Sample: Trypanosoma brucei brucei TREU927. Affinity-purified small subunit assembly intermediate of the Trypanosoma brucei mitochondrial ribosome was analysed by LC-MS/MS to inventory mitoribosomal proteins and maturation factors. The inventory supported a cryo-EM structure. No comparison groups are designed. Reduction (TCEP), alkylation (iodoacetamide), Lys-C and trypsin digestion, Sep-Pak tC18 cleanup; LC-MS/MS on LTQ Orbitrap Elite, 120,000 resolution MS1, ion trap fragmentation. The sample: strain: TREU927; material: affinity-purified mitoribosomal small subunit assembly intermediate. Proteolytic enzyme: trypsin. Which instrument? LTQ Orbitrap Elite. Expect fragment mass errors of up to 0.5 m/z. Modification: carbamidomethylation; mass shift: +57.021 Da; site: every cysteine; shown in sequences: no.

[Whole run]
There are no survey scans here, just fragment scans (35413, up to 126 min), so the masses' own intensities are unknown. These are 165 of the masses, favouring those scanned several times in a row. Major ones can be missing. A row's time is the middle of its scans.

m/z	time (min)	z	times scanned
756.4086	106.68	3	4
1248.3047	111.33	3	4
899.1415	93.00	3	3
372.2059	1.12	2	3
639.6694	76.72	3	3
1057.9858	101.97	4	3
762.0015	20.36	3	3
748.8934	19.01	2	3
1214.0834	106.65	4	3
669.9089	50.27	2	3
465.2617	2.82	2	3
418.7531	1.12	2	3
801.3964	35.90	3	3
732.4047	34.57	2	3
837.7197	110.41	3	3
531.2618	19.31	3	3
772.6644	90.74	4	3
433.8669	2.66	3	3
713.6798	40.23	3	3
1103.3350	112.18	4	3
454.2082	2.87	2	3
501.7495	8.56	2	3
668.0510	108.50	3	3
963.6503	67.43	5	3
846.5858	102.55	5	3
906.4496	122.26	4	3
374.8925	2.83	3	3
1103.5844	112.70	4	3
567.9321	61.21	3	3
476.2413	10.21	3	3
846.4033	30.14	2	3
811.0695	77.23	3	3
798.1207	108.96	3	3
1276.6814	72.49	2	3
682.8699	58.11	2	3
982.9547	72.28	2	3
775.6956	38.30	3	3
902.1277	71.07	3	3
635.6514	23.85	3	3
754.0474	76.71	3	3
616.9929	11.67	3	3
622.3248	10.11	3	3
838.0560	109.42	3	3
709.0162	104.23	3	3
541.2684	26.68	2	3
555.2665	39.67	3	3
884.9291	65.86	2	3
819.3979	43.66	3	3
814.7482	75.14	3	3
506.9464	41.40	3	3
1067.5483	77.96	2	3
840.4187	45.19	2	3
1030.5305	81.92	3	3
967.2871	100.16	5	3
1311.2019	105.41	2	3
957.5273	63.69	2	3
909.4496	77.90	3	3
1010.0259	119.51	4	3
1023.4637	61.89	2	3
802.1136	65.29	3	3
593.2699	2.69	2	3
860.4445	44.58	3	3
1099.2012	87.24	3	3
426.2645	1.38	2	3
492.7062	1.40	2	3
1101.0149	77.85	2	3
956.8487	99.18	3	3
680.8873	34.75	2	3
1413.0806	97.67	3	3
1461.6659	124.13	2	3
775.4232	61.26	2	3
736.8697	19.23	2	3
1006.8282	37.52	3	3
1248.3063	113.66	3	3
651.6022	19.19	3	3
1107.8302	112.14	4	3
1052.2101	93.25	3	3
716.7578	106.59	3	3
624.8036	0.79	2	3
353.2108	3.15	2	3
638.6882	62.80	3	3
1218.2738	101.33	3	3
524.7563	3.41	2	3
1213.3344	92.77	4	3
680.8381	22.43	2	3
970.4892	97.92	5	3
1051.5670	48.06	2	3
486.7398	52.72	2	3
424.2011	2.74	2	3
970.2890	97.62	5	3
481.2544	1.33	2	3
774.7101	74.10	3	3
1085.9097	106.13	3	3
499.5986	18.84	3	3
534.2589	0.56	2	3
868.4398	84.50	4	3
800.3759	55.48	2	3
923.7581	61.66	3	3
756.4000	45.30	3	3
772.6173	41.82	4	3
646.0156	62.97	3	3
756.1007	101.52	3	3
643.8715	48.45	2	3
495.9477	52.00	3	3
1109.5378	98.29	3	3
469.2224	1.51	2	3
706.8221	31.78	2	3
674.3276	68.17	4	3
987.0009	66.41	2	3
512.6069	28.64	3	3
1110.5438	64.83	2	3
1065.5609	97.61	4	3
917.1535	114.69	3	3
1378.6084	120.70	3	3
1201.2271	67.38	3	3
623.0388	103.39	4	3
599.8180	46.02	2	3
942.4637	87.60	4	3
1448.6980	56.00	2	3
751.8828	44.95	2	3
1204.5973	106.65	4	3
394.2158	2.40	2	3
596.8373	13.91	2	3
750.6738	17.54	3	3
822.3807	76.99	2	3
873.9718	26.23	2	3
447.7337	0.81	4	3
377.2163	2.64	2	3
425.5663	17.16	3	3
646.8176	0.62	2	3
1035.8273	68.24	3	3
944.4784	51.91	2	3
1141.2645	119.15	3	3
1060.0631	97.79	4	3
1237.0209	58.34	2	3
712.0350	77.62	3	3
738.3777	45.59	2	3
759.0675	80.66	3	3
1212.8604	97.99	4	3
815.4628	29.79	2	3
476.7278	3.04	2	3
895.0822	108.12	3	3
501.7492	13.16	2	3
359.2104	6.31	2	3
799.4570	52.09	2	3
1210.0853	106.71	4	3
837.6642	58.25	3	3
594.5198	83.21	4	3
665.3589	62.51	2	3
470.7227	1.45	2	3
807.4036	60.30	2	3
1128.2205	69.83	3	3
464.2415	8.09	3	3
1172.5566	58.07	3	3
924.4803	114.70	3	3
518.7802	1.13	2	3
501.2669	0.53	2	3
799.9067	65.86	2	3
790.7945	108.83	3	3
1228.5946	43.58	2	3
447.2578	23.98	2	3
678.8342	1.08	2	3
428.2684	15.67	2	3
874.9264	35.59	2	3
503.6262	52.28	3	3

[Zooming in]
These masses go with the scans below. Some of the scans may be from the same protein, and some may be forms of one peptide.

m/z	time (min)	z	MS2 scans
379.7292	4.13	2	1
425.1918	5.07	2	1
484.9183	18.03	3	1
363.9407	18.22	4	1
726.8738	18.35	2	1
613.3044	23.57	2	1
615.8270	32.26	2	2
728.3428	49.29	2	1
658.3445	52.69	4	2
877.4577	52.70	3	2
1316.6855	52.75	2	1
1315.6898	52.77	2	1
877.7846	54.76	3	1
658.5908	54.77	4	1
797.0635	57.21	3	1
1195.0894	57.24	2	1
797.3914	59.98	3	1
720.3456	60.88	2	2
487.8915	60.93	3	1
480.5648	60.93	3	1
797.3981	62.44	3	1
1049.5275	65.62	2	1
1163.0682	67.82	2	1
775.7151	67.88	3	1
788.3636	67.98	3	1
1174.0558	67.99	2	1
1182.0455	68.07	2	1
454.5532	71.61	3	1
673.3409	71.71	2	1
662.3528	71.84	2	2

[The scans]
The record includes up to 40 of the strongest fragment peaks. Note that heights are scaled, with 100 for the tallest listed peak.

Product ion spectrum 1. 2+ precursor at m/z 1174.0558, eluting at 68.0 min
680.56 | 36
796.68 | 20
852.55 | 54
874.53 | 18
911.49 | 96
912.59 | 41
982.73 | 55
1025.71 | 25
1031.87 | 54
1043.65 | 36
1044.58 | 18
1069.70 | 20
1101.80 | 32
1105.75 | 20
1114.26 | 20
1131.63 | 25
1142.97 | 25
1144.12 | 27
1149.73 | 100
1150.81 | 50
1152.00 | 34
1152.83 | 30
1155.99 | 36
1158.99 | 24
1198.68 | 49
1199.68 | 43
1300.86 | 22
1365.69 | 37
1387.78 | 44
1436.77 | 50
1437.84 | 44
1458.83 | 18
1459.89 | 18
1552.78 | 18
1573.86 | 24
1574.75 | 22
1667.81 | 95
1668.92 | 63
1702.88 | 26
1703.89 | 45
Fragment assignments: 680.56 [y5], 852.55 [y7 +GD], 1149.73 [y10 +PTV], 1365.69 [y12 +SE], 1436.77 [y13 +A], 1573.86 [y14 +D(+21.98)], 1702.88 [y15 +E], 1031.87 [y18^2+ +VLF], 911.49 [b7], 982.73 [b8 +A], 1069.70 [b9 +S], 1198.68 [b10 +E], 1552.78 [b14], 1667.81 [b15 +D], 1131.63 [y10-H2O], 912.59 [b7 M+1], 1150.81 [y10 M+1], 1199.68 [b10 M+1], 1437.84 [y13 M+1], 1574.75 [y14 M+1], 1668.92 [b15 M+1]
Candidate peptides:
- WVVLFEDASEPTVGDEYLQK with a sodium ion in place of a proton (+21.982 Da); the site is not settled (fairly confident, 90%)

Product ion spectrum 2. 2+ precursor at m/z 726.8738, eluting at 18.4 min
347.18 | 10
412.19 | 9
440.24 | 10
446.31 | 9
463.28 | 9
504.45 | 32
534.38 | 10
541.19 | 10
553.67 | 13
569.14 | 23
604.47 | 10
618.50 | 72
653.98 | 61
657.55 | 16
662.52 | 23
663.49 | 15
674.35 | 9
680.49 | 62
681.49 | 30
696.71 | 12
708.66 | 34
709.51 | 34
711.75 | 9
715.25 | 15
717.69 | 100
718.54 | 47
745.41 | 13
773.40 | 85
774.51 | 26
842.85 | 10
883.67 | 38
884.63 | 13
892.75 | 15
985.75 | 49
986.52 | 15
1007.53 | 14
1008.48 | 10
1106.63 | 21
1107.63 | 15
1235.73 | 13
Fragment assignments: 347.18 [y3 +EAK], 446.31 [y4 +V], 680.49 [y6 +PH], 674.35 [b5], 773.40 [b6 +V], 1007.53 [b8 +PH], 504.45 [b8^2+], 1106.63 [b9 +V], 1235.73 [b10 +E], 618.50 [b10^2+], 653.98 [b11^2+ +A], 662.52 [y6-H2O], 604.47 [y10-H2O^2+], 745.41 [a6], 717.69 [parent-H2O^2+], 681.49 [y6 M+1], 774.51 [b6 M+1], 1008.48 [b8 M+1], 1107.63 [b9 M+1]
Candidate peptides:
- ARWEMVPHVEAK (confident, 99%)

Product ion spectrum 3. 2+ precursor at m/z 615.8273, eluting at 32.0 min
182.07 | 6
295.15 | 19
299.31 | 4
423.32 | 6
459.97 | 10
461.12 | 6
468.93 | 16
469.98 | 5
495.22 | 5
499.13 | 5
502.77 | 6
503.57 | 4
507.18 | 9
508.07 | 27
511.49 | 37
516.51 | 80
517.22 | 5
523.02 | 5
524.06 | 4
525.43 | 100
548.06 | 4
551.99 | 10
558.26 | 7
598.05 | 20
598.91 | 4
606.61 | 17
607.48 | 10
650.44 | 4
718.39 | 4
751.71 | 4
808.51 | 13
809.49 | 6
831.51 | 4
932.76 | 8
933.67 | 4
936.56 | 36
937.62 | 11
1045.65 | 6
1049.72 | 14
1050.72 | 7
Fragment assignments: 182.07 [y1 +Y], 295.15 [y2 +L], 423.32 [y3 +Q], 718.39 [y6 +HGT], 831.51 [y7 +L], 1045.65 [y9 +LT], 299.31 [b3 +GQL], 650.44 [b6 +TLH], 808.51 [b8 +GT], 936.56 [b9 +Q], 468.93 [b9^2+], 1049.72 [b10 +L], 525.43 [b10^2+], 507.18 [y4-NH3], 495.22 [b5-H2O], 459.97 [b9-H2O^2+], 516.51 [b10-H2O^2+], 606.61 [parent-H2O^2+], 809.49 [b8 M+1], 937.62 [b9 M+1], 1050.72 [b10 M+1]
Candidate peptides:
- GQLTLHGTQLY (confident, 99%)

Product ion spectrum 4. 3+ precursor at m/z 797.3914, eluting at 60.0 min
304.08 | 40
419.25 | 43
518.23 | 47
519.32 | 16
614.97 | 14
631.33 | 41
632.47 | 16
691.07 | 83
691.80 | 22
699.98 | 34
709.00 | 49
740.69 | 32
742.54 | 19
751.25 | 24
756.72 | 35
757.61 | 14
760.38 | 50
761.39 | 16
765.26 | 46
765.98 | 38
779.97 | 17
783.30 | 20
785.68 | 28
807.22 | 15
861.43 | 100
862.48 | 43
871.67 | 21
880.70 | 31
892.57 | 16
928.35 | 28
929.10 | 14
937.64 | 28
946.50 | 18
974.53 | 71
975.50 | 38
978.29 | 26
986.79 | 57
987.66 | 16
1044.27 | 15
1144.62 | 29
Fragment assignments: 304.08 [y2 +ER], 419.25 [y3 +D], 518.23 [y4 +V], 631.33 [y5 +L], 760.38 [y6 +E], 861.43 [y7 +T], 974.53 [y8 +L], 1144.62 [y10 +GL], 783.30 [b8], 946.50 [b9 +Y], 709.00 [b14^2+], 765.26 [b15^2+ +L], 880.70 [b17^2+ +TE], 986.79 [b19^2+ +LV], 1044.27 [b20^2+ +D], 614.97 [b12-H2O^2+], 699.98 [b14-H2O^2+], 519.32 [y4 M+1], 632.47 [y5 M+1], 761.39 [y6 M+1], 862.48 [y7 M+1], 975.50 [y8 M+1]
Candidate peptides:
- GPHISAGYYNN(+0.98)AGLLTELVDER (tentative, 50%)
- GPHISAGYYN(+0.98)NAGLLTELVDER (doubtful, 35%)
The doubt is over which residue is modified.

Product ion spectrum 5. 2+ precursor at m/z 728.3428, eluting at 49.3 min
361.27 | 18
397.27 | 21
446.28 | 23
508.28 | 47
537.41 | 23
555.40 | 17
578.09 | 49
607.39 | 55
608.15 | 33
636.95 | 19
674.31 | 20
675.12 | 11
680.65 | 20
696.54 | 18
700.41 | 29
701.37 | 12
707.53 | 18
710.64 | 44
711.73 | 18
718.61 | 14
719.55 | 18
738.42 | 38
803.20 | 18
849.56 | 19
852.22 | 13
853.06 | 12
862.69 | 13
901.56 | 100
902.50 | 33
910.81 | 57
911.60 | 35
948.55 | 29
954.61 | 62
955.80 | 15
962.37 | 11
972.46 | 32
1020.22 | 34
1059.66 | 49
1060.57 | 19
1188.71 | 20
Fragment assignments: 361.27 [y2 +WR], 508.28 [y3 +M(+15.99)], 607.39 [y4 +V], 738.42 [y5 +M], 901.56 [y6 +Y], 972.46 [y7 +A], 1059.66 [y8 +S], 1188.71 [y9 +E], 397.27 [b4], 555.40 [b6 +SA], 718.61 [b7 +Y], 849.56 [b8 +M], 948.55 [b9 +V], 537.41 [b6-H2O], 700.41 [b7-H2O], 719.55 [parent-H2O^2+], 701.37 [b7-H2O M+1], 902.50 [y6 M+1], 1060.57 [y8 M+1]
Candidate peptides:
- GPLESAYMVM(+15.99)WR (confident, 99%)

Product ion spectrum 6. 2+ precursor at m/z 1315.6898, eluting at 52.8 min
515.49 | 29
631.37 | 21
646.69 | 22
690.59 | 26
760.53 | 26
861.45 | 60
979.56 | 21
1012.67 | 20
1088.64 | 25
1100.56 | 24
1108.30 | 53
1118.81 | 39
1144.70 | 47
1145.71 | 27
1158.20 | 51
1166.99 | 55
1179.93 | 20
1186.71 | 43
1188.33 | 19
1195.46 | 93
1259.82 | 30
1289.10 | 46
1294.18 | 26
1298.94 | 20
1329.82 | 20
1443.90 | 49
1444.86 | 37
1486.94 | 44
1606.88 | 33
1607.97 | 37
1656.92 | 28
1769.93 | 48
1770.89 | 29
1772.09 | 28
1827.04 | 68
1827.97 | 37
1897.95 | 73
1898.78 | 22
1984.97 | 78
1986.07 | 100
Fragment assignments: 631.37 [y5], 760.53 [y6 +E], 861.45 [y7 +T], 1144.70 [y10 +GLL], 1329.82 [y12 +NA], 1443.90 [y13 +N], 1606.88 [y14 +Y], 1769.93 [y15 +Y], 1827.04 [y16 +G], 1897.95 [y17 +A], 1984.97 [y18 +S], 1166.99 [y21^2+ +PHI], 1195.46 [y22^2+ +G], 1486.94 [b14], 1656.92 [b16 +GL], 515.49 [b5-H2O], 1145.71 [y10 M+1], 1444.86 [y13 M+1], 1607.97 [y14 M+1], 1770.89 [y15 M+1], 1827.97 [y16 M+1], 1898.78 [y17 M+1], 1986.07 [y18 M+1]
Candidate peptides:
- LKGPHISAGYYNNAGLLTELVDER (fairly confident, 90%)

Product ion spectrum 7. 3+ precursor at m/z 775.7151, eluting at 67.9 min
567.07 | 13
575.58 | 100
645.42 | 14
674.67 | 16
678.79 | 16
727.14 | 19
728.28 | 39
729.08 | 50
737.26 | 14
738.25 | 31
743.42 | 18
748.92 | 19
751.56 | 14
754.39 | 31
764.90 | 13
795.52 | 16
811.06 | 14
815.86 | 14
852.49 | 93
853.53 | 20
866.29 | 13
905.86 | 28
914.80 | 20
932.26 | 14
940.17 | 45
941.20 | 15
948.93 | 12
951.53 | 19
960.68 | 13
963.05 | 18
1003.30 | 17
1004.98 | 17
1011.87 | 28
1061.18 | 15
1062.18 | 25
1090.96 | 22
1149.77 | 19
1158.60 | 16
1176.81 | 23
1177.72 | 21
Relative to scan 1, this peptide measures about 21.97 Da lighter. Shared peaks include scan 1's y7 and y10. Shifted by that mass: that scan's b8 to 960.68, b10 to 1176.81.
Fragment assignments: 795.52 [y6], 852.49 [y7 +G], 951.53 [y8 +V], 1149.77 [y10 +PT], 575.58 [y10^2+], 914.80 [y16^2+], 645.42 [b5], 960.68 [b8 +EDA], 1176.81 [b10 +SE], 853.53 [y7 M+1], 1177.72 [b10 M+1]
Candidate peptides:
- WVVLFEDASEPTVGDEYLQK (fairly confident, 90%)

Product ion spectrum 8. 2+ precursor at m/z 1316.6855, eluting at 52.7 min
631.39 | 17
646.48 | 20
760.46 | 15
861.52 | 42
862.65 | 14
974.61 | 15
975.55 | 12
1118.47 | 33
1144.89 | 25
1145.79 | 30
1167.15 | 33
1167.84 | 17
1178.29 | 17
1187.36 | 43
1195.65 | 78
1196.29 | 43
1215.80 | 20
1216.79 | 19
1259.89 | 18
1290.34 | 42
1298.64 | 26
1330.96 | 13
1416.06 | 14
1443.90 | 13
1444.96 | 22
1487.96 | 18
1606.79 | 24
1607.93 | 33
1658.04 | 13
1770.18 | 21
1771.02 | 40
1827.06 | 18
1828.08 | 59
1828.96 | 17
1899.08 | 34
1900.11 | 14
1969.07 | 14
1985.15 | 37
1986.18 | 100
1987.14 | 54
Fragment assignments: 631.39 [y5], 760.46 [y6 +E], 861.52 [y7 +T], 974.61 [y8 +L], 1144.89 [y10 +GL], 1215.80 [y11 +A], 1330.96 [y12 +N(+0.98)], 1444.96 [y13 +N], 1607.93 [y14 +Y], 1771.02 [y15 +Y], 1828.08 [y16 +G], 1899.08 [y17 +A], 1986.18 [y18 +S], 1118.47 [y20^2+ +HI], 1167.15 [y21^2+ +P], 1195.65 [y22^2+ +G], 1259.89 [y23^2+ +K], 646.48 [b6], 1487.96 [b14], 1658.04 [b16 +GL], 1969.07 [y18-NH3], 862.65 [y7 M+1], 1216.79 [y11 M+1], 1828.96 [y16 M+1], 1900.11 [y17 M+1], 1987.14 [y18 M+1]
Candidate peptides:
- LKGPHISAGYYNN(+0.98)AGLLTELVDER with an M+1 precursor (leaning, 80%)
- LKGPHISAGYYN(+0.98)NAGLLTELVDER with an M+1 precursor (doubtful, 10%)

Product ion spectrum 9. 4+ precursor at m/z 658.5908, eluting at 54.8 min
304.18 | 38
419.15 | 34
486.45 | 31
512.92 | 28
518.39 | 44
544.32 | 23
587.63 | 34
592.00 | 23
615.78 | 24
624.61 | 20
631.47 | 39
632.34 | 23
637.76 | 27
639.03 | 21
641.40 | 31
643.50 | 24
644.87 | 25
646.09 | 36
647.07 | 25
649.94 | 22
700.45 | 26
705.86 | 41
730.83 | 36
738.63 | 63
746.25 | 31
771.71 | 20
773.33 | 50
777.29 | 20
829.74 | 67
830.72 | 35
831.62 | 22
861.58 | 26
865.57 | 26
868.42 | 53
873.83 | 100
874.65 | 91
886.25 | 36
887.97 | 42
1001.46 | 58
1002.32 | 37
Fragment assignments: 304.18 [y2 +ER], 419.15 [y3 +D], 518.39 [y4 +V], 631.47 [y5 +L], 544.32 [y9^2+], 746.25 [y20^3+], 512.92 [b10^2+], 773.33 [b15^2+], 829.74 [b16^2+ +L], 1001.46 [b19^2+ +LTE], 738.63 [b21^3+ +LV], 861.58 [y7 or b9], 886.25 [y15^2+ or b17^2+]
Candidate peptides:
- LKGPHISAGYYN(+0.98)NAGLLTELVDER (tentative, 40%)
- LKGPHISAGYYNN(+0.98)AGLLTELVDER (tentative, 40%)
The doubt is over which residue is modified.

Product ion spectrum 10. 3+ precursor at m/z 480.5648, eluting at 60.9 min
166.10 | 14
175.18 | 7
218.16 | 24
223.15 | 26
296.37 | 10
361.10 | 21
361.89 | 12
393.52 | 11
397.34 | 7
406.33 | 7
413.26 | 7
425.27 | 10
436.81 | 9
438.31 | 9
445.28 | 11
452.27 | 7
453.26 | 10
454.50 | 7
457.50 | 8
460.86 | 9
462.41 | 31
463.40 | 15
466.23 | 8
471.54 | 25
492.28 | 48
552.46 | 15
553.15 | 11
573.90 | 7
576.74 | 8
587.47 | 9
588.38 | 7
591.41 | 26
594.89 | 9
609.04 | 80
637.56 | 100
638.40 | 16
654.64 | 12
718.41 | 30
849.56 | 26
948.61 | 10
Against scan 5, the neutral mass is about 16.00 Da lighter. The peaks in common include that scan's b4, b7, b8, b9 and y2. Shifted by that mass: that scan's y3 to 492.28, y4 to 591.41.
Fragment assignments: 175.18 [y1 +R], 361.10 [y2 +W], 492.28 [y3 +M], 591.41 [y4 +V], 296.37 [y4^2+], 397.34 [b4], 718.41 [b7 +SAY], 849.56 [b8 +M], 425.27 [b8^2+], 948.61 [b9 +V]
Candidate peptides:
- GPLESAYMVMWR (confident, 99%)

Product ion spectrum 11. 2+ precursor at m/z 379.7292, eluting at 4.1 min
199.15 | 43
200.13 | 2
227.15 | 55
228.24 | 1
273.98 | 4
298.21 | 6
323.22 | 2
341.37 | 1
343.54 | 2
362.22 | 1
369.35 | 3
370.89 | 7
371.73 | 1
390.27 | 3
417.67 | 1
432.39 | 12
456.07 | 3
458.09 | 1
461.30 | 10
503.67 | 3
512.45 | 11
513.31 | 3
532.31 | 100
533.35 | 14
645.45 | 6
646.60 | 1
Fragment assignments: 390.27 [y3 +NTR], 461.30 [y4 +A], 532.31 [y5 +A], 645.45 [y6 +L], 227.15 [b2 +IL], 298.21 [b3 +A], 369.35 [b4 +A], 199.15 [a2], 370.89 [parent-H2O^2+], 533.35 [y5 M+1], 646.60 [y6 M+1]
Candidate peptides:
- ILAANTR (leaning, 80%)

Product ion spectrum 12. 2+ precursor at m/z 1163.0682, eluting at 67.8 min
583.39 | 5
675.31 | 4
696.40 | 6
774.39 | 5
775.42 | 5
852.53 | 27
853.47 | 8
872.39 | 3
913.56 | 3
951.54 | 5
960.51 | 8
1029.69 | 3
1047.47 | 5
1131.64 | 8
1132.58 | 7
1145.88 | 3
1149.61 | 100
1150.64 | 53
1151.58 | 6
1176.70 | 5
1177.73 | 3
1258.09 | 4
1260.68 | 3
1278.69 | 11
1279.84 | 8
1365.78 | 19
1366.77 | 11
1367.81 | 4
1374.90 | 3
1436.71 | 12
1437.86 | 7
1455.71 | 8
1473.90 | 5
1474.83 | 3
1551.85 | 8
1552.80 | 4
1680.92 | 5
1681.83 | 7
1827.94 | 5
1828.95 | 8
The same neutral mass as scan 7, at another charge and at about the same time. Recurring here: scan 7's b8, b10, y7, y8 and y10.
Fragment assignments: 852.53 [y7], 951.54 [y8 +V], 1149.61 [y10 +PT], 1278.69 [y11 +E], 1365.78 [y12 +S], 1436.71 [y13 +A], 1551.85 [y14 +D], 1680.92 [y15 +E], 1827.94 [y16 +F], 774.39 [b6], 960.51 [b8 +DA], 1047.47 [b9 +S], 1176.70 [b10 +E], 1374.90 [b12 +PT], 1473.90 [b13 +V], 1131.64 [y10-H2O], 1260.68 [y11-H2O], 1029.69 [b9-H2O], 1455.71 [b13-H2O], 853.47 [y7 M+1], 1150.64 [y10 M+1], 1177.73 [b10 M+1], 1279.84 [y11 M+1], 1366.77 [y12 M+1], 1437.86 [y13 M+1], 1474.83 [b13 M+1], 1552.80 [y14 M+1]
Candidate peptides:
- WVVLFEDASEPTVGDEYLQK (fairly confident, 90%)

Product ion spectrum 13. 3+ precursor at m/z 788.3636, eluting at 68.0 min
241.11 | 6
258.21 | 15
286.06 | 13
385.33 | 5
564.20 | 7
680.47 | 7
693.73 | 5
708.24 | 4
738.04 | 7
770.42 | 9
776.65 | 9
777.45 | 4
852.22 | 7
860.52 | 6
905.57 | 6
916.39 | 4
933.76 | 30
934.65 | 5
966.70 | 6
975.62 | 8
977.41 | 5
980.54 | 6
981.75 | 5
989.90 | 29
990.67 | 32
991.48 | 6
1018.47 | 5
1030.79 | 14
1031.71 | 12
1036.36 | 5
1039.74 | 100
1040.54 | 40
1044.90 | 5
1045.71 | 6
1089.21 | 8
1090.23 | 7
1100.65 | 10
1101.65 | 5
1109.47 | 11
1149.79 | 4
Fragment assignments: 680.47 [y5], 852.22 [y7 +GD], 738.04 [y13^2+], 933.76 [y16^2+ +FED], 989.90 [y17^2+ +L], 1039.74 [y18^2+ +V], 1089.21 [y19^2+ +V], 286.06 [b2 +WV], 385.33 [b3 +V], 1044.90 [b18^2+], 1109.47 [b19^2+ +Q], 258.21 [a2 or y2-NH3], 1030.79 [y18-H2O^2+ or y18-NH3^2+]
Candidate peptides:
- WVVLFEDASEPTVGDEYLQK with a calcium ion in place of two protons (+37.947 Da); the site is not settled (tentative, 40%)

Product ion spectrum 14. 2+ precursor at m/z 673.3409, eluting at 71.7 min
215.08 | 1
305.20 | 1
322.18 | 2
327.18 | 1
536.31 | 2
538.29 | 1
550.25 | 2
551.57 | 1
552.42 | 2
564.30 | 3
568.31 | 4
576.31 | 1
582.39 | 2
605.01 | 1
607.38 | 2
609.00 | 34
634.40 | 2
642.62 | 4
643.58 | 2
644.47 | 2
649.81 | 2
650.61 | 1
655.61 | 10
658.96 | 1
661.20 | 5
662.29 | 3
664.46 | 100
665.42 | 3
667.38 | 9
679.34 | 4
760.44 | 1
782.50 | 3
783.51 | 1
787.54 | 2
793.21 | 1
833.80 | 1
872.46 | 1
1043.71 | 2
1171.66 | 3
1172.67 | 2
Fragment assignments: none made
Candidate peptides: no reliable match

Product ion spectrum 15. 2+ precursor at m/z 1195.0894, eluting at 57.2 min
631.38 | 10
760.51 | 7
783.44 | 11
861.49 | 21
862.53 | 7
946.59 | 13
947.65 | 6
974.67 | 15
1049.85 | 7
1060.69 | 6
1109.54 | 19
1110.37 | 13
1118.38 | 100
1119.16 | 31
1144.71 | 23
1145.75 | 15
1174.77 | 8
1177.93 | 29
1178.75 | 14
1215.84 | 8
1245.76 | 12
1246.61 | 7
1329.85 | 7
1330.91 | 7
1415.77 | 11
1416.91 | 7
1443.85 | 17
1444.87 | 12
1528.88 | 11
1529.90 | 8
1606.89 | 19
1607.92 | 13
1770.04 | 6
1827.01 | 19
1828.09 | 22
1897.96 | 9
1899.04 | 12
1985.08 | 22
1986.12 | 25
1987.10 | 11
Compared with scan 6, this peptide measures about 241.20 Da lighter. The peaks in common include that scan's y10, y12, y13, y14, y15, y16, y17 and y18. Shifted by that mass: that scan's b14 to 1245.76 (b12 here), b16 to 1415.77 (b14 here).
Fragment assignments: 631.38 [y5], 760.51 [y6 +E], 861.49 [y7 +T], 974.67 [y8 +L], 1144.71 [y10 +GL], 1215.84 [y11 +A], 1329.85 [y12 +N], 1443.85 [y13 +N], 1606.89 [y14 +Y], 1770.04 [y15 +Y], 1827.01 [y16 +G], 1897.96 [y17 +A], 1985.08 [y18 +S], 1049.85 [y19^2+ +I], 1118.38 [y20^2+ +H], 783.44 [b8], 946.59 [b9 +Y], 1060.69 [b10 +N], 1174.77 [b11 +N], 1245.76 [b12 +A], 1415.77 [b14 +GL], 1528.88 [b15 +L], 862.53 [y7 M+1], 947.65 [b9 M+1], 1145.75 [y10 M+1], 1246.61 [b12 M+1], 1330.91 [y12 M+1], 1416.91 [b14 M+1], 1444.87 [y13 M+1], 1529.90 [b15 M+1], 1607.92 [y14 M+1], 1828.09 [y16 M+1], 1899.04 [y17 M+1], 1986.12 [y18 M+1]
Candidate peptides:
- GPHISAGYYNNAGLLTELVDER (confident, 99%)

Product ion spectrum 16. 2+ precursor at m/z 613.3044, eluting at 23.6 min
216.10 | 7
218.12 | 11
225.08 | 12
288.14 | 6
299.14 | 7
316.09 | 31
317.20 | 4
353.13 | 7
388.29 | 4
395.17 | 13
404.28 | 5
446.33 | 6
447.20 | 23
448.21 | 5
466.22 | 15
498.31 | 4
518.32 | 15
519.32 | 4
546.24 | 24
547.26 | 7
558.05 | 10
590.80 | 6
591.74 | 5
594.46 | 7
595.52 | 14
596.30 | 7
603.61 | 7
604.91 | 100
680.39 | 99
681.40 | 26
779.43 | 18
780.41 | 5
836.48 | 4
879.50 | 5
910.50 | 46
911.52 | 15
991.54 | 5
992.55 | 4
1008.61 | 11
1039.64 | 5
Against scan 2, the neutral mass is about 227.14 Da lighter. Recurring here: that scan's y4 and y6. Moved by the same mass: scan 2's b5 to 447.20 (b3 here), b6 to 546.24 (b4 here), b9 to 879.50 (b7 here), b10 to 1008.61 (b8 here).
Fragment assignments: 218.12 [y2 +AK], 446.33 [y4 +VE], 680.39 [y6 +PH], 779.43 [y7 +V], 910.50 [y8 +M], 1039.64 [y9 +E], 316.09 [b2 +WE], 447.20 [b3 +M], 546.24 [b4 +V], 879.50 [b7 +PHV], 1008.61 [b8 +E], 299.14 [b2-NH3], 288.14 [a2], 518.32 [a4], 448.21 [b3 M+1], 547.26 [b4 M+1], 681.40 [y6 M+1], 911.52 [y8 M+1]
Candidate peptides:
- WEMVPHVEAK (confident, 99%)

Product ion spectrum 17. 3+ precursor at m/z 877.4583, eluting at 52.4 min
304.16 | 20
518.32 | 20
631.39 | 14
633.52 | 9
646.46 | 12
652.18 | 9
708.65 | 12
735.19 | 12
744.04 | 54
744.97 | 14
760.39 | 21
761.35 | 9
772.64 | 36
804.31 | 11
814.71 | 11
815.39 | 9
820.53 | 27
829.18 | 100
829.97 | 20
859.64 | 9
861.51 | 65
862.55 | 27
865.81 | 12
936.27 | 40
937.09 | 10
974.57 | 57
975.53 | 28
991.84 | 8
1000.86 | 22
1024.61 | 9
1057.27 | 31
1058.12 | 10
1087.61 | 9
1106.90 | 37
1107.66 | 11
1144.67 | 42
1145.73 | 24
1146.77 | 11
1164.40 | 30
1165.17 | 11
Same neutral mass as scan 6, in a different charge state and at about the same time. Shared peaks include that scan's y5, y6 and y10.
Fragment assignments: 304.16 [y2 +ER], 518.32 [y4 +VD], 631.39 [y5 +L], 760.39 [y6 +E], 974.57 [y8 +LT], 1087.61 [y9 +L], 1144.67 [y10 +G], 804.31 [y14^2+], 646.46 [b6], 1024.61 [b10], 708.65 [b13^2+ +YNN], 744.04 [b14^2+ +A], 772.64 [b15^2+ +G], 829.18 [b16^2+ +L], 936.27 [b18^2+ +LT], 1000.86 [b19^2+ +E], 1057.27 [b20^2+ +L], 1106.90 [b21^2+ +V], 1164.40 [b22^2+ +D], 861.51 [y7 or b9], 761.35 [y6 M+1], 975.53 [y8 M+1], 1145.73 [y10 M+1]
Candidate peptides:
- LKGPHISAGYYNNAGLLTELVDER (confident, 99%)

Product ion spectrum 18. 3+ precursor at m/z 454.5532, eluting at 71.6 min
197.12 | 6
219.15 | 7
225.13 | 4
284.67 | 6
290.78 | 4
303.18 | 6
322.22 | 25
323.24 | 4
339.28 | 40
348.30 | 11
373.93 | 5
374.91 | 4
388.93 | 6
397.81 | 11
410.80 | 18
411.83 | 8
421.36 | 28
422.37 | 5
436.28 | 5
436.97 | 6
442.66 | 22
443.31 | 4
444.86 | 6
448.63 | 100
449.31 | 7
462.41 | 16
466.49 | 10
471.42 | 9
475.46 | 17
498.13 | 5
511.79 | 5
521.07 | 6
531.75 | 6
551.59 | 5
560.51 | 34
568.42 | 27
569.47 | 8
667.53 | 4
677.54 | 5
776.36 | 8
Fragment assignments: 322.22 [y2 +FR], 421.36 [y3 +V], 568.42 [y4 +F], 667.53 [y5 +V], 410.80 [y6^2+ +D(+37.95)], 475.46 [y7^2+ +E], 531.75 [y8^2+ +L], 560.51 [y9^2+ +G], 348.30 [b6^2+], 397.81 [b7^2+ +V], 471.42 [b8^2+ +F], 466.49 [y7-H2O^2+], 225.13 [b2-H2O], 339.28 [b6-H2O^2+], 776.36 [b7-H2O], 462.41 [b8-H2O^2+], 448.63 [parent-H2O^3+], 422.37 [y3 M+1], 569.47 [y4 M+1]
Candidate peptides:
- ELGLEDVFVFR with a calcium ion in place of two protons (+37.947 Da); the site is not settled (fairly confident, 90%)

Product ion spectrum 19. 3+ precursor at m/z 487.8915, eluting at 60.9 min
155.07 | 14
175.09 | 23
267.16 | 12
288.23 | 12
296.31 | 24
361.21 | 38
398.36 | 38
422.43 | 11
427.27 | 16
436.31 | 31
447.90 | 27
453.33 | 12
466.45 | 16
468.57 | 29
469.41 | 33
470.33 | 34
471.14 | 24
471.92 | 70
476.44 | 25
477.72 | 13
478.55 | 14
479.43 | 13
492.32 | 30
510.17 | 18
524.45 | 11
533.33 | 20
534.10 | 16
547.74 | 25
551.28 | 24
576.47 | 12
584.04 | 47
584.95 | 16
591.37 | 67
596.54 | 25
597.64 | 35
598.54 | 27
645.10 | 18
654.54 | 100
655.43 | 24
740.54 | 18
Relative to scan 10, this peptide measures about 21.98 Da heavier. The peaks in common include that scan's y1, y2, y3, y4 and y4^2+. Shifted by that mass, divided by the ion's charge: scan 10's b8^2+ to 436.31.
Fragment assignments: 175.09 [y1 +R], 361.21 [y2 +W], 492.32 [y3 +M], 591.37 [y4 +V], 296.31 [y4^2+], 597.64 [y9^2+], 654.54 [y10^2+ +L], 155.07 [b2 +GP], 436.31 [b8^2+], 551.28 [b10^2+ +VM], 427.27 [b8-H2O^2+]
Candidate peptides:
- GPLESAYMVMWR with a sodium ion in place of a proton (+21.982 Da) (unlocalised) (fairly confident, 90%)

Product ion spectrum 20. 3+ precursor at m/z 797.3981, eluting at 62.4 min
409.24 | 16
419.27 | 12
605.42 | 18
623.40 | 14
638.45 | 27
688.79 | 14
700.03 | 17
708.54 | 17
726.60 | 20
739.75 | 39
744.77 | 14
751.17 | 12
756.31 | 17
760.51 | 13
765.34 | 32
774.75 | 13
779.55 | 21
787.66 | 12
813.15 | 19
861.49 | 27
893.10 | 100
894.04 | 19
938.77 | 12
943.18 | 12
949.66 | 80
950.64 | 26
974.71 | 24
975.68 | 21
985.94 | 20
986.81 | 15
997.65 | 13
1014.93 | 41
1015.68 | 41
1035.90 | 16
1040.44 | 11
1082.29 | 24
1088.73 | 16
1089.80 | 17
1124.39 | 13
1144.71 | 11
Fragment assignments: 419.27 [y3 +DER], 760.51 [y6 +ELV], 861.49 [y7 +T], 974.71 [y8 +L], 1144.71 [y10 +GL], 949.66 [y17^2+], 623.40 [b12^2+], 708.54 [b14^2+ +GL], 985.94 [b19^2+], 765.34 [b15^2+ or b8-H2O]
Candidate peptides:
- GPHISAGYYNNAGLLTELVDER with an M+1 precursor (fairly confident, 90%)

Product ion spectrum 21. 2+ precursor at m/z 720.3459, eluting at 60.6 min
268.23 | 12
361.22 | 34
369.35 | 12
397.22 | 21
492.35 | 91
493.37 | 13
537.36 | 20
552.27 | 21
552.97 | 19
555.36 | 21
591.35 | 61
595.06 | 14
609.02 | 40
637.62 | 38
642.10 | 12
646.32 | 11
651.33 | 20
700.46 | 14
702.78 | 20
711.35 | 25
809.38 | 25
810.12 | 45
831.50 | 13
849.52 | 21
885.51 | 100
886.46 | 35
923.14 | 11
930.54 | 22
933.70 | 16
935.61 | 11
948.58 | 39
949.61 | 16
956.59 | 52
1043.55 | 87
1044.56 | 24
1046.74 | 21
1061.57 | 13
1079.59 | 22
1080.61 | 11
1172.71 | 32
Same neutral mass as scan 10, at another charge and at about the same time. Recurring here: scan 10's b4, b8, b9, y2, y3 and y4.
Fragment assignments: 361.22 [y2 +WR], 492.35 [y3 +M], 591.35 [y4 +V], 885.51 [y6 +YM], 956.59 [y7 +A], 1043.55 [y8 +S], 1172.71 [y9 +E], 268.23 [b3 +GPL], 397.22 [b4 +E], 555.36 [b6 +SA], 849.52 [b8 +YM], 948.58 [b9 +V], 1079.59 [b10 +M], 537.36 [b6-H2O], 700.46 [b7-H2O], 831.50 [b8-H2O], 930.54 [b9-H2O], 1061.57 [b10-H2O], 369.35 [a4], 711.35 [parent-H2O^2+], 493.37 [y3 M+1], 886.46 [y6 M+1], 949.61 [b9 M+1], 1044.56 [y8 M+1], 1080.61 [b10 M+1]
Candidate peptides:
- GPLESAYMVMWR (confident, 99%)

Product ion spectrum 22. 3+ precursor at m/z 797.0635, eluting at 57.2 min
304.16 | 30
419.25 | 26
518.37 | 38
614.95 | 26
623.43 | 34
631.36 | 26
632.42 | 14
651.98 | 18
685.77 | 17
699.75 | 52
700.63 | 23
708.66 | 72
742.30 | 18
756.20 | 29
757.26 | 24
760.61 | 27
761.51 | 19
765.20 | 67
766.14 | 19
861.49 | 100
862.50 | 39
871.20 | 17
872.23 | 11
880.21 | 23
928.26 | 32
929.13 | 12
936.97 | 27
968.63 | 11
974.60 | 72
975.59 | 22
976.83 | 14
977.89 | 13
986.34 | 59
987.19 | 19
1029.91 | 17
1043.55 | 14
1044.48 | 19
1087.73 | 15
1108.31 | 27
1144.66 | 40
Same neutral mass as scan 15, at another charge and at about the same time. Recurring here: that scan's y5, y7, y8 and y10.
Fragment assignments: 304.16 [y2 +ER], 419.25 [y3 +D], 518.37 [y4 +V], 631.36 [y5 +L], 861.49 [y7 +TE], 974.60 [y8 +L], 1087.73 [y9 +L], 1144.66 [y10 +G], 623.43 [b12^2+], 651.98 [b13^2+ +G], 708.66 [b14^2+ +L], 765.20 [b15^2+ +L], 880.21 [b17^2+ +TE], 986.34 [b19^2+ +LV], 1108.31 [b21^2+ +DE], 871.20 [b17-H2O^2+], 1043.55 [b20^2+ or b10-NH3], 632.42 [y5 M+1], 862.50 [y7 M+1], 975.59 [y8 M+1]
Candidate peptides:
- GPHISAGYYNNAGLLTELVDER (fairly confident, 90%)

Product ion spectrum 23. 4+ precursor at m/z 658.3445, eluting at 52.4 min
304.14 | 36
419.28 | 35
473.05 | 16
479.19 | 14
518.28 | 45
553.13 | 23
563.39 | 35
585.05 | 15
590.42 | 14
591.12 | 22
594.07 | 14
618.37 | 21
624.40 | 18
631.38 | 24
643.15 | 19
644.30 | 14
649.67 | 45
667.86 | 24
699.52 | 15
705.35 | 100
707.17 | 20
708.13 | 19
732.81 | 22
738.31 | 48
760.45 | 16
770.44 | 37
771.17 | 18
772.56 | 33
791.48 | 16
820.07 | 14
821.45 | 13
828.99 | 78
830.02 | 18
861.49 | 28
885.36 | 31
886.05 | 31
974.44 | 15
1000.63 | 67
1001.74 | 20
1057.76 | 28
Same neutral mass as scan 17, at another charge and at about the same time. The peaks in common include scan 17's b15^2+, b16^2+, b19^2+, y2, y4, y5, y6 and y8.
Fragment assignments: 304.14 [y2 +ER], 419.28 [y3 +D], 518.28 [y4 +V], 631.38 [y5 +L], 760.45 [y6 +E], 974.44 [y8 +LT], 772.56 [b15^2+], 828.99 [b16^2+ +L], 553.13 [b16^3+], 624.40 [b18^3+ +LT], 1000.63 [b19^2+ +E], 705.35 [b20^3+ +L], 738.31 [b21^3+ +V], 861.49 [y7 or b9], 885.36 [y15^2+ or b17^2+]
Candidate peptides:
- LKGPHISAGYYNNAGLLTELVDER (fairly confident, 90%)

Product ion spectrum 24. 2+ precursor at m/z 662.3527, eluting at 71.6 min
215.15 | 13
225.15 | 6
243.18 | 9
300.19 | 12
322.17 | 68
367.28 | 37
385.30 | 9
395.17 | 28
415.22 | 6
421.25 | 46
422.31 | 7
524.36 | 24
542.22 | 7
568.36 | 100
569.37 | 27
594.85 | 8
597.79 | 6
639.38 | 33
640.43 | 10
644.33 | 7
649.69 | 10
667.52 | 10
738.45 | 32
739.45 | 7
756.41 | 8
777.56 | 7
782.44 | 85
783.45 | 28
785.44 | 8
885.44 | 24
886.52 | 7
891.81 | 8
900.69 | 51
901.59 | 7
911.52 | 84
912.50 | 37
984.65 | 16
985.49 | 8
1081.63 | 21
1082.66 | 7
Against scan 18, this peptide measures about 37.95 Da lighter. Recurring here: scan 18's y2, y3, y4 and y5.
Fragment assignments: 322.17 [y2 +FR], 421.25 [y3 +V], 568.36 [y4 +F], 667.52 [y5 +V], 782.44 [y6 +D], 911.52 [y7 +E], 1081.63 [y9 +GL], 597.79 [y10^2+ +L], 243.18 [b2 +EL], 300.19 [b3 +G], 542.22 [b5 +LE], 756.41 [b7 +DV], 225.15 [b2-H2O], 395.17 [b4-H2O], 524.36 [b5-H2O], 639.38 [b6-H2O], 738.45 [b7-H2O], 885.44 [b8-H2O], 984.65 [b9-H2O], 215.15 [a2], 385.30 [a4], 422.31 [y3 M+1], 569.37 [y4 M+1], 640.43 [b6-H2O M+1], 739.45 [b7-H2O M+1], 783.45 [y6 M+1], 886.52 [b8-H2O M+1], 912.50 [y7 M+1], 985.49 [b9-H2O M+1], 1082.66 [y9 M+1]
Candidate peptides:
- ELGLEDVFVFR (confident, 99%)

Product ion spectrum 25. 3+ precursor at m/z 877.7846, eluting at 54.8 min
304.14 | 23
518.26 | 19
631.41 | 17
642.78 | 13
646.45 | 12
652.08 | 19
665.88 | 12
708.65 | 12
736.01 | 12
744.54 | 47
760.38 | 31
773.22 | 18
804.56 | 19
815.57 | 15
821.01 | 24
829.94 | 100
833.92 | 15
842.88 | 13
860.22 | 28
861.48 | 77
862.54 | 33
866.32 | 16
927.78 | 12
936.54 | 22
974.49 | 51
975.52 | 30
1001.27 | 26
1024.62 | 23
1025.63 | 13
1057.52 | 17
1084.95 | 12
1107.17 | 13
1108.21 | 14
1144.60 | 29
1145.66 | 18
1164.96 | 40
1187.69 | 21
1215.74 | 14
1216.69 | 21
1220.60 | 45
Fragment assignments: 304.14 [y2 +ER], 518.26 [y4 +VD], 631.41 [y5 +L], 760.38 [y6 +E], 974.49 [y8 +LT], 1144.60 [y10 +GL], 1215.74 [y11 +A], 665.88 [y12^2+ +N(+0.98)], 646.45 [b6], 1024.62 [b10], 1187.69 [b11 +Y], 744.54 [b14^2+ +NN(+0.98)A], 773.22 [b15^2+ +G], 936.54 [b18^2+ +LLT], 1001.27 [b19^2+ +E], 1057.52 [b20^2+ +L], 1107.17 [b21^2+ +V], 1164.96 [b22^2+ +D], 804.56 [y14^2+ or b8], 861.48 [y7 or b9], 1220.60 [b23-H2O^2+ or b23-NH3^2+], 975.52 [y8 M+1], 1025.63 [b10 M+1], 1145.66 [y10 M+1]
Candidate peptides:
- LKGPHISAGYYNN(+0.98)AGLLTELVDER (tentative, 50%)
- LKGPHISAGYYN(+0.98)NAGLLTELVDER (tentative, 40%)
The doubt is over which residue is modified.

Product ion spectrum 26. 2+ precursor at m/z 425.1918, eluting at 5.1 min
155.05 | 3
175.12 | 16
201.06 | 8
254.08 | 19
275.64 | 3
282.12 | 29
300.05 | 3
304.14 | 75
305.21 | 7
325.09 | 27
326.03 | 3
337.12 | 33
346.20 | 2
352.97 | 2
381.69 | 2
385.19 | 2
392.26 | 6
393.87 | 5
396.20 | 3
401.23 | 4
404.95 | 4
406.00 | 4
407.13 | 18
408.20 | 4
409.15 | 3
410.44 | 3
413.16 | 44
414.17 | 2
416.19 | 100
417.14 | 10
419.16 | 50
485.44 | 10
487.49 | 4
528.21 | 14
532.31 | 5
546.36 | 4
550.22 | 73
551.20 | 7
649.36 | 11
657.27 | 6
Fragment assignments: 175.12 [y1 +R], 304.14 [y2 +E], 419.16 [y3 +D], 550.22 [y4 +M], 275.64 [y4^2+], 649.36 [y5 +V], 325.09 [y5^2+], 201.06 [b2 +EA], 300.05 [b3 +V], 546.36 [b5 +MD], 401.23 [y3-H2O], 532.31 [y4-H2O], 282.12 [b3-H2O], 413.16 [b4-H2O], 528.21 [b5-H2O], 657.27 [b6-H2O], 416.19 [parent-H2O^2+], 414.17 [b4-H2O M+1], 551.20 [y4 M+1]
Candidate peptides:
- EAVMDER (confident, 99%)

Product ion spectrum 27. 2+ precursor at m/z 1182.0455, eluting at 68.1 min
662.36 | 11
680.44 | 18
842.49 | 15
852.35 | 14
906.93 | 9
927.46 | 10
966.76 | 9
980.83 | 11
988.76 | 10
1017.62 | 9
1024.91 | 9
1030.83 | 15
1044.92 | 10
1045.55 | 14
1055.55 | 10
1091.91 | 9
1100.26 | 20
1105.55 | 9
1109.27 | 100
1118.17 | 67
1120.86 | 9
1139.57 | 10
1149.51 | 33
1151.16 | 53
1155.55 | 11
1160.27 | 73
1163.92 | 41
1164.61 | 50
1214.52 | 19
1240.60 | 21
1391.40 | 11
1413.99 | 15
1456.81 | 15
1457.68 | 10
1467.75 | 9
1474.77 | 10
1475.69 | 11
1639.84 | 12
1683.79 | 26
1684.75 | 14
Fragment assignments: 680.44 [y5], 852.35 [y7 +GD], 1149.51 [y10 +PTV], 927.46 [b7], 1214.52 [b10 +ASE], 1683.79 [b15], 662.36 [y5-H2O], 1684.75 [b15 M+1]
Candidate peptides:
- WVVLFEDASEPTVGDEYLQK and a potassium ion in place of a proton (+37.956 Da), position not fixed by the fragments (tentative, 40%)

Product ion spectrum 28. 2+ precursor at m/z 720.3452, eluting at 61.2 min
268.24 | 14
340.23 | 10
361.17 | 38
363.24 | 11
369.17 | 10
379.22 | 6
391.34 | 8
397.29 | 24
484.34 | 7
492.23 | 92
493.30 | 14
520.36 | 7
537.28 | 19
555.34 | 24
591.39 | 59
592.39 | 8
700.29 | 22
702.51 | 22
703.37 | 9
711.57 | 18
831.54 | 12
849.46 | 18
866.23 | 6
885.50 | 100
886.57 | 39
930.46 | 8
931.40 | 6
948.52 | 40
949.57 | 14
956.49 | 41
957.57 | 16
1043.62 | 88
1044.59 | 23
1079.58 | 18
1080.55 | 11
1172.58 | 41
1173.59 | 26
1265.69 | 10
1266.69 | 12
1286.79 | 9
Same precursor as scan 21. Recurring here: scan 21's b10, y2, y3, y4, y6, y7, y8 and y9.
Fragment assignments: 361.17 [y2 +WR], 492.23 [y3 +M], 591.39 [y4 +V], 885.50 [y6 +YM], 956.49 [y7 +A], 1043.62 [y8 +S], 1172.58 [y9 +E], 268.24 [b3 +GPL], 397.29 [b4 +E], 484.34 [b5 +S], 555.34 [b6 +A], 849.46 [b8 +YM], 948.52 [b9 +V], 1079.58 [b10 +M], 1265.69 [b11 +W], 379.22 [b4-H2O], 537.28 [b6-H2O], 930.46 [b9-H2O], 711.57 [parent-H2O^2+], 493.30 [y3 M+1], 592.39 [y4 M+1], 886.57 [y6 M+1], 949.57 [b9 M+1], 957.57 [y7 M+1], 1044.59 [y8 M+1], 1080.55 [b10 M+1], 1173.59 [y9 M+1]
Candidate peptides:
- GPLESAYMVMWR (confident, 99%)

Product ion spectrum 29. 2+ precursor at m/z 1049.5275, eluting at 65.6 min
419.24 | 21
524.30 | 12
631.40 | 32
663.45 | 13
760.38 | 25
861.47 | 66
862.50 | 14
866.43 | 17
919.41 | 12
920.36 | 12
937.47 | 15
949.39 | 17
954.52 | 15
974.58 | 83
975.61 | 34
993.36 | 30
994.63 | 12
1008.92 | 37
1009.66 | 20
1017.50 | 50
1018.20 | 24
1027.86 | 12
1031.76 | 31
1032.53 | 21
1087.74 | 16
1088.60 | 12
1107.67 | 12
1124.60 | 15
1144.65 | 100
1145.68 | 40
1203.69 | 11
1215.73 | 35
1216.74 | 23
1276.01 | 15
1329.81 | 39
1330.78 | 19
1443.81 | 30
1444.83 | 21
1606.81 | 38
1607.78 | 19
Relative to scan 15, the neutral mass is about 291.12 Da lighter. The peaks in common include that scan's y6, y7, y8, y10, y11, y12, y13 and y14. Shifted by that mass: that scan's b12 to 954.52 (b9 here), b14 to 1124.60 (b11 here).
Fragment assignments: 419.24 [y3 +DER], 631.40 [y5 +LV], 760.38 [y6 +E], 861.47 [y7 +T], 974.58 [y8 +L], 1087.74 [y9 +L], 1144.65 [y10 +G], 1215.73 [y11 +A], 1329.81 [y12 +N], 1443.81 [y13 +N], 1606.81 [y14 +Y], 949.39 [y17^2+ +AGY], 954.52 [b9], 1124.60 [b11 +GL], 866.43 [b8-NH3], 937.47 [b9-NH3], 993.36 [y18^2+ or b10-H2O], 862.50 [y7 M+1], 975.61 [y8 M+1], 1088.60 [y9 M+1], 1145.68 [y10 M+1], 1216.74 [y11 M+1], 1330.78 [y12 M+1], 1444.83 [y13 M+1], 1607.78 [y14 M+1]
Candidate peptides:
- ISAGYYNNAGLLTELVDER (confident, 99%)

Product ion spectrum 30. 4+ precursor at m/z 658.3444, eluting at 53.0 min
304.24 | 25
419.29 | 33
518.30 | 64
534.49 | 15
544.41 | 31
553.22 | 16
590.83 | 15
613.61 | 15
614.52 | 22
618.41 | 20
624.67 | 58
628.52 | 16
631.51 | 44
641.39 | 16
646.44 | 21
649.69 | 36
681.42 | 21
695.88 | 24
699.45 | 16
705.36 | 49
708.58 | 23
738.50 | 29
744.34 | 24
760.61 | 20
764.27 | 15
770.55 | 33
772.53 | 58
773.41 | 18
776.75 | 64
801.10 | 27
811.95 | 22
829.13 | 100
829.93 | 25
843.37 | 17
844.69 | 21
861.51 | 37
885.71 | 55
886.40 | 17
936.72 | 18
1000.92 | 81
The same precursor as scan 23. Recurring here: that scan's b16^3+, b18^3+, b19^2+, b20^3+, y2, y3, y4 and y5.
Fragment assignments: 304.24 [y2 +ER], 419.29 [y3 +D], 518.30 [y4 +V], 631.51 [y5 +L], 544.41 [y9^2+], 646.44 [b6], 708.58 [b13^2+], 744.34 [b14^2+ +A], 772.53 [b15^2+ +G], 829.13 [b16^2+ +L], 553.22 [b16^3+], 624.67 [b18^3+ +LT], 1000.92 [b19^2+ +E], 705.36 [b20^3+ +L], 776.75 [b22^3+ +VD], 628.52 [b6-H2O], 861.51 [y7 or b9], 885.71 [b17^2+ or y15^2+]
Candidate peptides:
- LKGPHISAGYYNNAGLLTELVDER (confident, 99%)

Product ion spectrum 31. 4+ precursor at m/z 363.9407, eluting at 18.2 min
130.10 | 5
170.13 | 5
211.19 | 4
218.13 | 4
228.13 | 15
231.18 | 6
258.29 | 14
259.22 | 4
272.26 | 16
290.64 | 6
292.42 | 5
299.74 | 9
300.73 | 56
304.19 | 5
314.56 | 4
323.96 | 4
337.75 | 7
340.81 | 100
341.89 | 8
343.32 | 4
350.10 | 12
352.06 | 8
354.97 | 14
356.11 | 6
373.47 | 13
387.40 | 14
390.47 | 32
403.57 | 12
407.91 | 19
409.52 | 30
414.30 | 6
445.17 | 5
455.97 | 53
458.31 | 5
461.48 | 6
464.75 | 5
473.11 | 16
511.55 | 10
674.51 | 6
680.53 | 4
Compared with scan 16, the neutral mass is about 227.14 Da heavier. The peaks in common include scan 16's y2 and y6. Shifted by that mass: scan 16's b3 to 674.51 (b5 here).
Fragment assignments: 218.13 [y2 +AK], 292.42 [y5^2+ +HVE], 680.53 [y6 +P], 340.81 [y6^2+], 390.47 [y7^2+ +V], 455.97 [y8^2+ +M], 409.52 [y10^3+ +WE], 228.13 [b2 +AR], 414.30 [b3 +W], 272.26 [b4^2+ +E], 674.51 [b5 +M], 337.75 [b5^2+], 387.40 [b6^2+ +V], 130.10 [y1-NH3], 511.55 [y9-H2O^2+], 211.19 [b2-NH3]
Candidate peptides:
- ARWEMVPHVEAK (confident, 99%)

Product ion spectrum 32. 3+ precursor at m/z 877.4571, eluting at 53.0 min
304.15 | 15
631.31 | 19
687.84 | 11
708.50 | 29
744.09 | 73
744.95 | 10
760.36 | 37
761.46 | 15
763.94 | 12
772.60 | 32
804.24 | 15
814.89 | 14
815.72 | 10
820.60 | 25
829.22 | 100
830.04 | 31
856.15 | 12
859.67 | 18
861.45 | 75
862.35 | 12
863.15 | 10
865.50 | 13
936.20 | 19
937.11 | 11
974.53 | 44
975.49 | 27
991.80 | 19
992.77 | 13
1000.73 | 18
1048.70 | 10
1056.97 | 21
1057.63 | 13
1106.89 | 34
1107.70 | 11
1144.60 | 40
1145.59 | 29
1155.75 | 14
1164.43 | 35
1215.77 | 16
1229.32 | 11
The same neutral mass as scan 23, in a different charge state. Recurring here: that scan's b15^2+, b16^2+, b19^2+, y2, y5, y6 and y8.
Fragment assignments: 304.15 [y2 +ER], 631.31 [y5 +LVD], 760.36 [y6 +E], 974.53 [y8 +LT], 1144.60 [y10 +GL], 1215.77 [y11 +A], 804.24 [y14^2+ +YNN], 708.50 [b13^2+], 744.09 [b14^2+ +A], 772.60 [b15^2+ +G], 829.22 [b16^2+ +L], 936.20 [b18^2+ +LT], 1000.73 [b19^2+ +E], 1056.97 [b20^2+ +L], 1106.89 [b21^2+ +V], 1164.43 [b22^2+ +D], 861.45 [y7 or b9], 761.46 [y6 M+1], 975.49 [y8 M+1], 1145.59 [y10 M+1]
Candidate peptides:
- LKGPHISAGYYNNAGLLTELVDER (confident, 99%)

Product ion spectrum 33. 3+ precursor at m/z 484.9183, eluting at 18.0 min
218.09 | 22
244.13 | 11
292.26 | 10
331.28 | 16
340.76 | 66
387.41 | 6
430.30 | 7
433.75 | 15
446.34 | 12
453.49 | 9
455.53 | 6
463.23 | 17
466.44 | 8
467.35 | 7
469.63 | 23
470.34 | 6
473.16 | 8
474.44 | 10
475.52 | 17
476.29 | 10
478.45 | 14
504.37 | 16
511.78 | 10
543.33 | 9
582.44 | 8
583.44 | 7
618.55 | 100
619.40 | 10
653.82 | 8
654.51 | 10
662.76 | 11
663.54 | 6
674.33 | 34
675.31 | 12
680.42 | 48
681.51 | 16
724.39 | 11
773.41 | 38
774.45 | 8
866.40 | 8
Same neutral mass as scan 2, at another charge and at about the same time. Shared peaks include scan 2's b5, b6, b8^2+, b10^2+, b11^2+, y4 and y6.
Fragment assignments: 218.09 [y2 +AK], 446.34 [y4 +VE], 292.26 [y5^2+ +H], 680.42 [y6 +P], 340.76 [y6^2+], 543.33 [b4], 674.33 [b5 +M], 773.41 [b6 +V], 387.41 [b6^2+], 504.37 [b8^2+ +PH], 618.55 [b10^2+ +VE], 653.82 [b11^2+ +A], 675.31 [b5 M+1], 681.51 [y6 M+1], 774.45 [b6 M+1]
Candidate peptides:
- ARWEMVPHVEAK (confident, 99%)

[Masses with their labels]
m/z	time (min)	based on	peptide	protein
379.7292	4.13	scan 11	ILAANTR (uncertain)	Tb06.4M18.120, if the peptide is right
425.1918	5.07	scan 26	EAVMDER	Tb06.4M18.120
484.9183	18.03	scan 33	ARWEMVPHVEAK	Tb06.4M18.120
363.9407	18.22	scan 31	ARWEMVPHVEAK	Tb06.4M18.120
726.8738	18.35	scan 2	ARWEMVPHVEAK	Tb06.4M18.120
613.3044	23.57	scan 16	WEMVPHVEAK	Tb06.4M18.120
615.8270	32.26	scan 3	GQLTLHGTQLY	Tb06.4M18.120
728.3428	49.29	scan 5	GPLESAYMVM(+15.99)WR	Tb06.4M18.120
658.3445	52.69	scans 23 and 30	LKGPHISAGYYNNAGLLTELVDER	Tb06.4M18.120
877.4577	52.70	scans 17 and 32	LKGPHISAGYYNNAGLLTELVDER	Tb06.4M18.120
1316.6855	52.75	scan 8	LKGPHISAGYYNN(+0.98)AGLLTELVDER with an M+1 precursor (uncertain)	Tb06.4M18.120
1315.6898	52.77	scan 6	LKGPHISAGYYNNAGLLTELVDER	Tb06.4M18.120
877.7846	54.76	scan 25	LKGPHISAGYYNN(+0.98)AGLLTELVDER (site uncertain)	Tb06.4M18.120
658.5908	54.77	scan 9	LKGPHISAGYYN(+0.98)NAGLLTELVDER (only a guess)	Tb06.4M18.120, if the peptide is right
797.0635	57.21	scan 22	GPHISAGYYNNAGLLTELVDER	Tb06.4M18.120
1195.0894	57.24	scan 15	GPHISAGYYNNAGLLTELVDER	Tb06.4M18.120
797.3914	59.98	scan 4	GPHISAGYYNN(+0.98)AGLLTELVDER (site uncertain)	Tb06.4M18.120
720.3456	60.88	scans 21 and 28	GPLESAYMVMWR	Tb06.4M18.120
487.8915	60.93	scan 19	GPLESAYMVMWR plus a sodium ion in place of a proton (+21.982 Da), site not determined	Tb06.4M18.120
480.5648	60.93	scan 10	GPLESAYMVMWR	Tb06.4M18.120
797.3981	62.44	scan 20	GPHISAGYYNNAGLLTELVDER with an M+1 precursor	Tb06.4M18.120
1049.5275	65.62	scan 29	ISAGYYNNAGLLTELVDER	Tb06.4M18.120
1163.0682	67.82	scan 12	WVVLFEDASEPTVGDEYLQK	Tb06.4M18.120
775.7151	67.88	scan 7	WVVLFEDASEPTVGDEYLQK	Tb06.4M18.120
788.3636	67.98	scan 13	WVVLFEDASEPTVGDEYLQK with a calcium ion in place of two protons (+37.947 Da); the site is not settled (only a guess)	Tb06.4M18.120, if the peptide is right
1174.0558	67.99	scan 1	WVVLFEDASEPTVGDEYLQK + a sodium ion in place of a proton (+21.982 Da) (site open)	Tb06.4M18.120
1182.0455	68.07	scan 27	WVVLFEDASEPTVGDEYLQK and a potassium ion in place of a proton (+37.956 Da), position not fixed by the fragments (only a guess)	Tb06.4M18.120, if the peptide is right
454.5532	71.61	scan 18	ELGLEDVFVFR, carrying a calcium ion in place of two protons (+37.947 Da) at an undetermined site	Tb06.4M18.120
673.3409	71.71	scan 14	unlabelled	-
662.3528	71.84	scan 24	ELGLEDVFVFR	Tb06.4M18.120

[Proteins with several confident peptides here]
- Scans 1, 2, 3, 4, 5, 6, 7, 8, 10, 12, 15, 16, 17, 18, 19, 20, 21, 22, 23, 24, 25, 26, 28, 29, 30, 31, 32 and 33: 10 peptides of AMP-dependent synthetase/ligase domain-containing protein (Tb06.4M18.120, Q584V5). These scans cover residues 391-410, 414-436, 441-452, 475-498 and 506-523 of its 523 residues. Scans 9, 11, 13 and 27 may belong here too.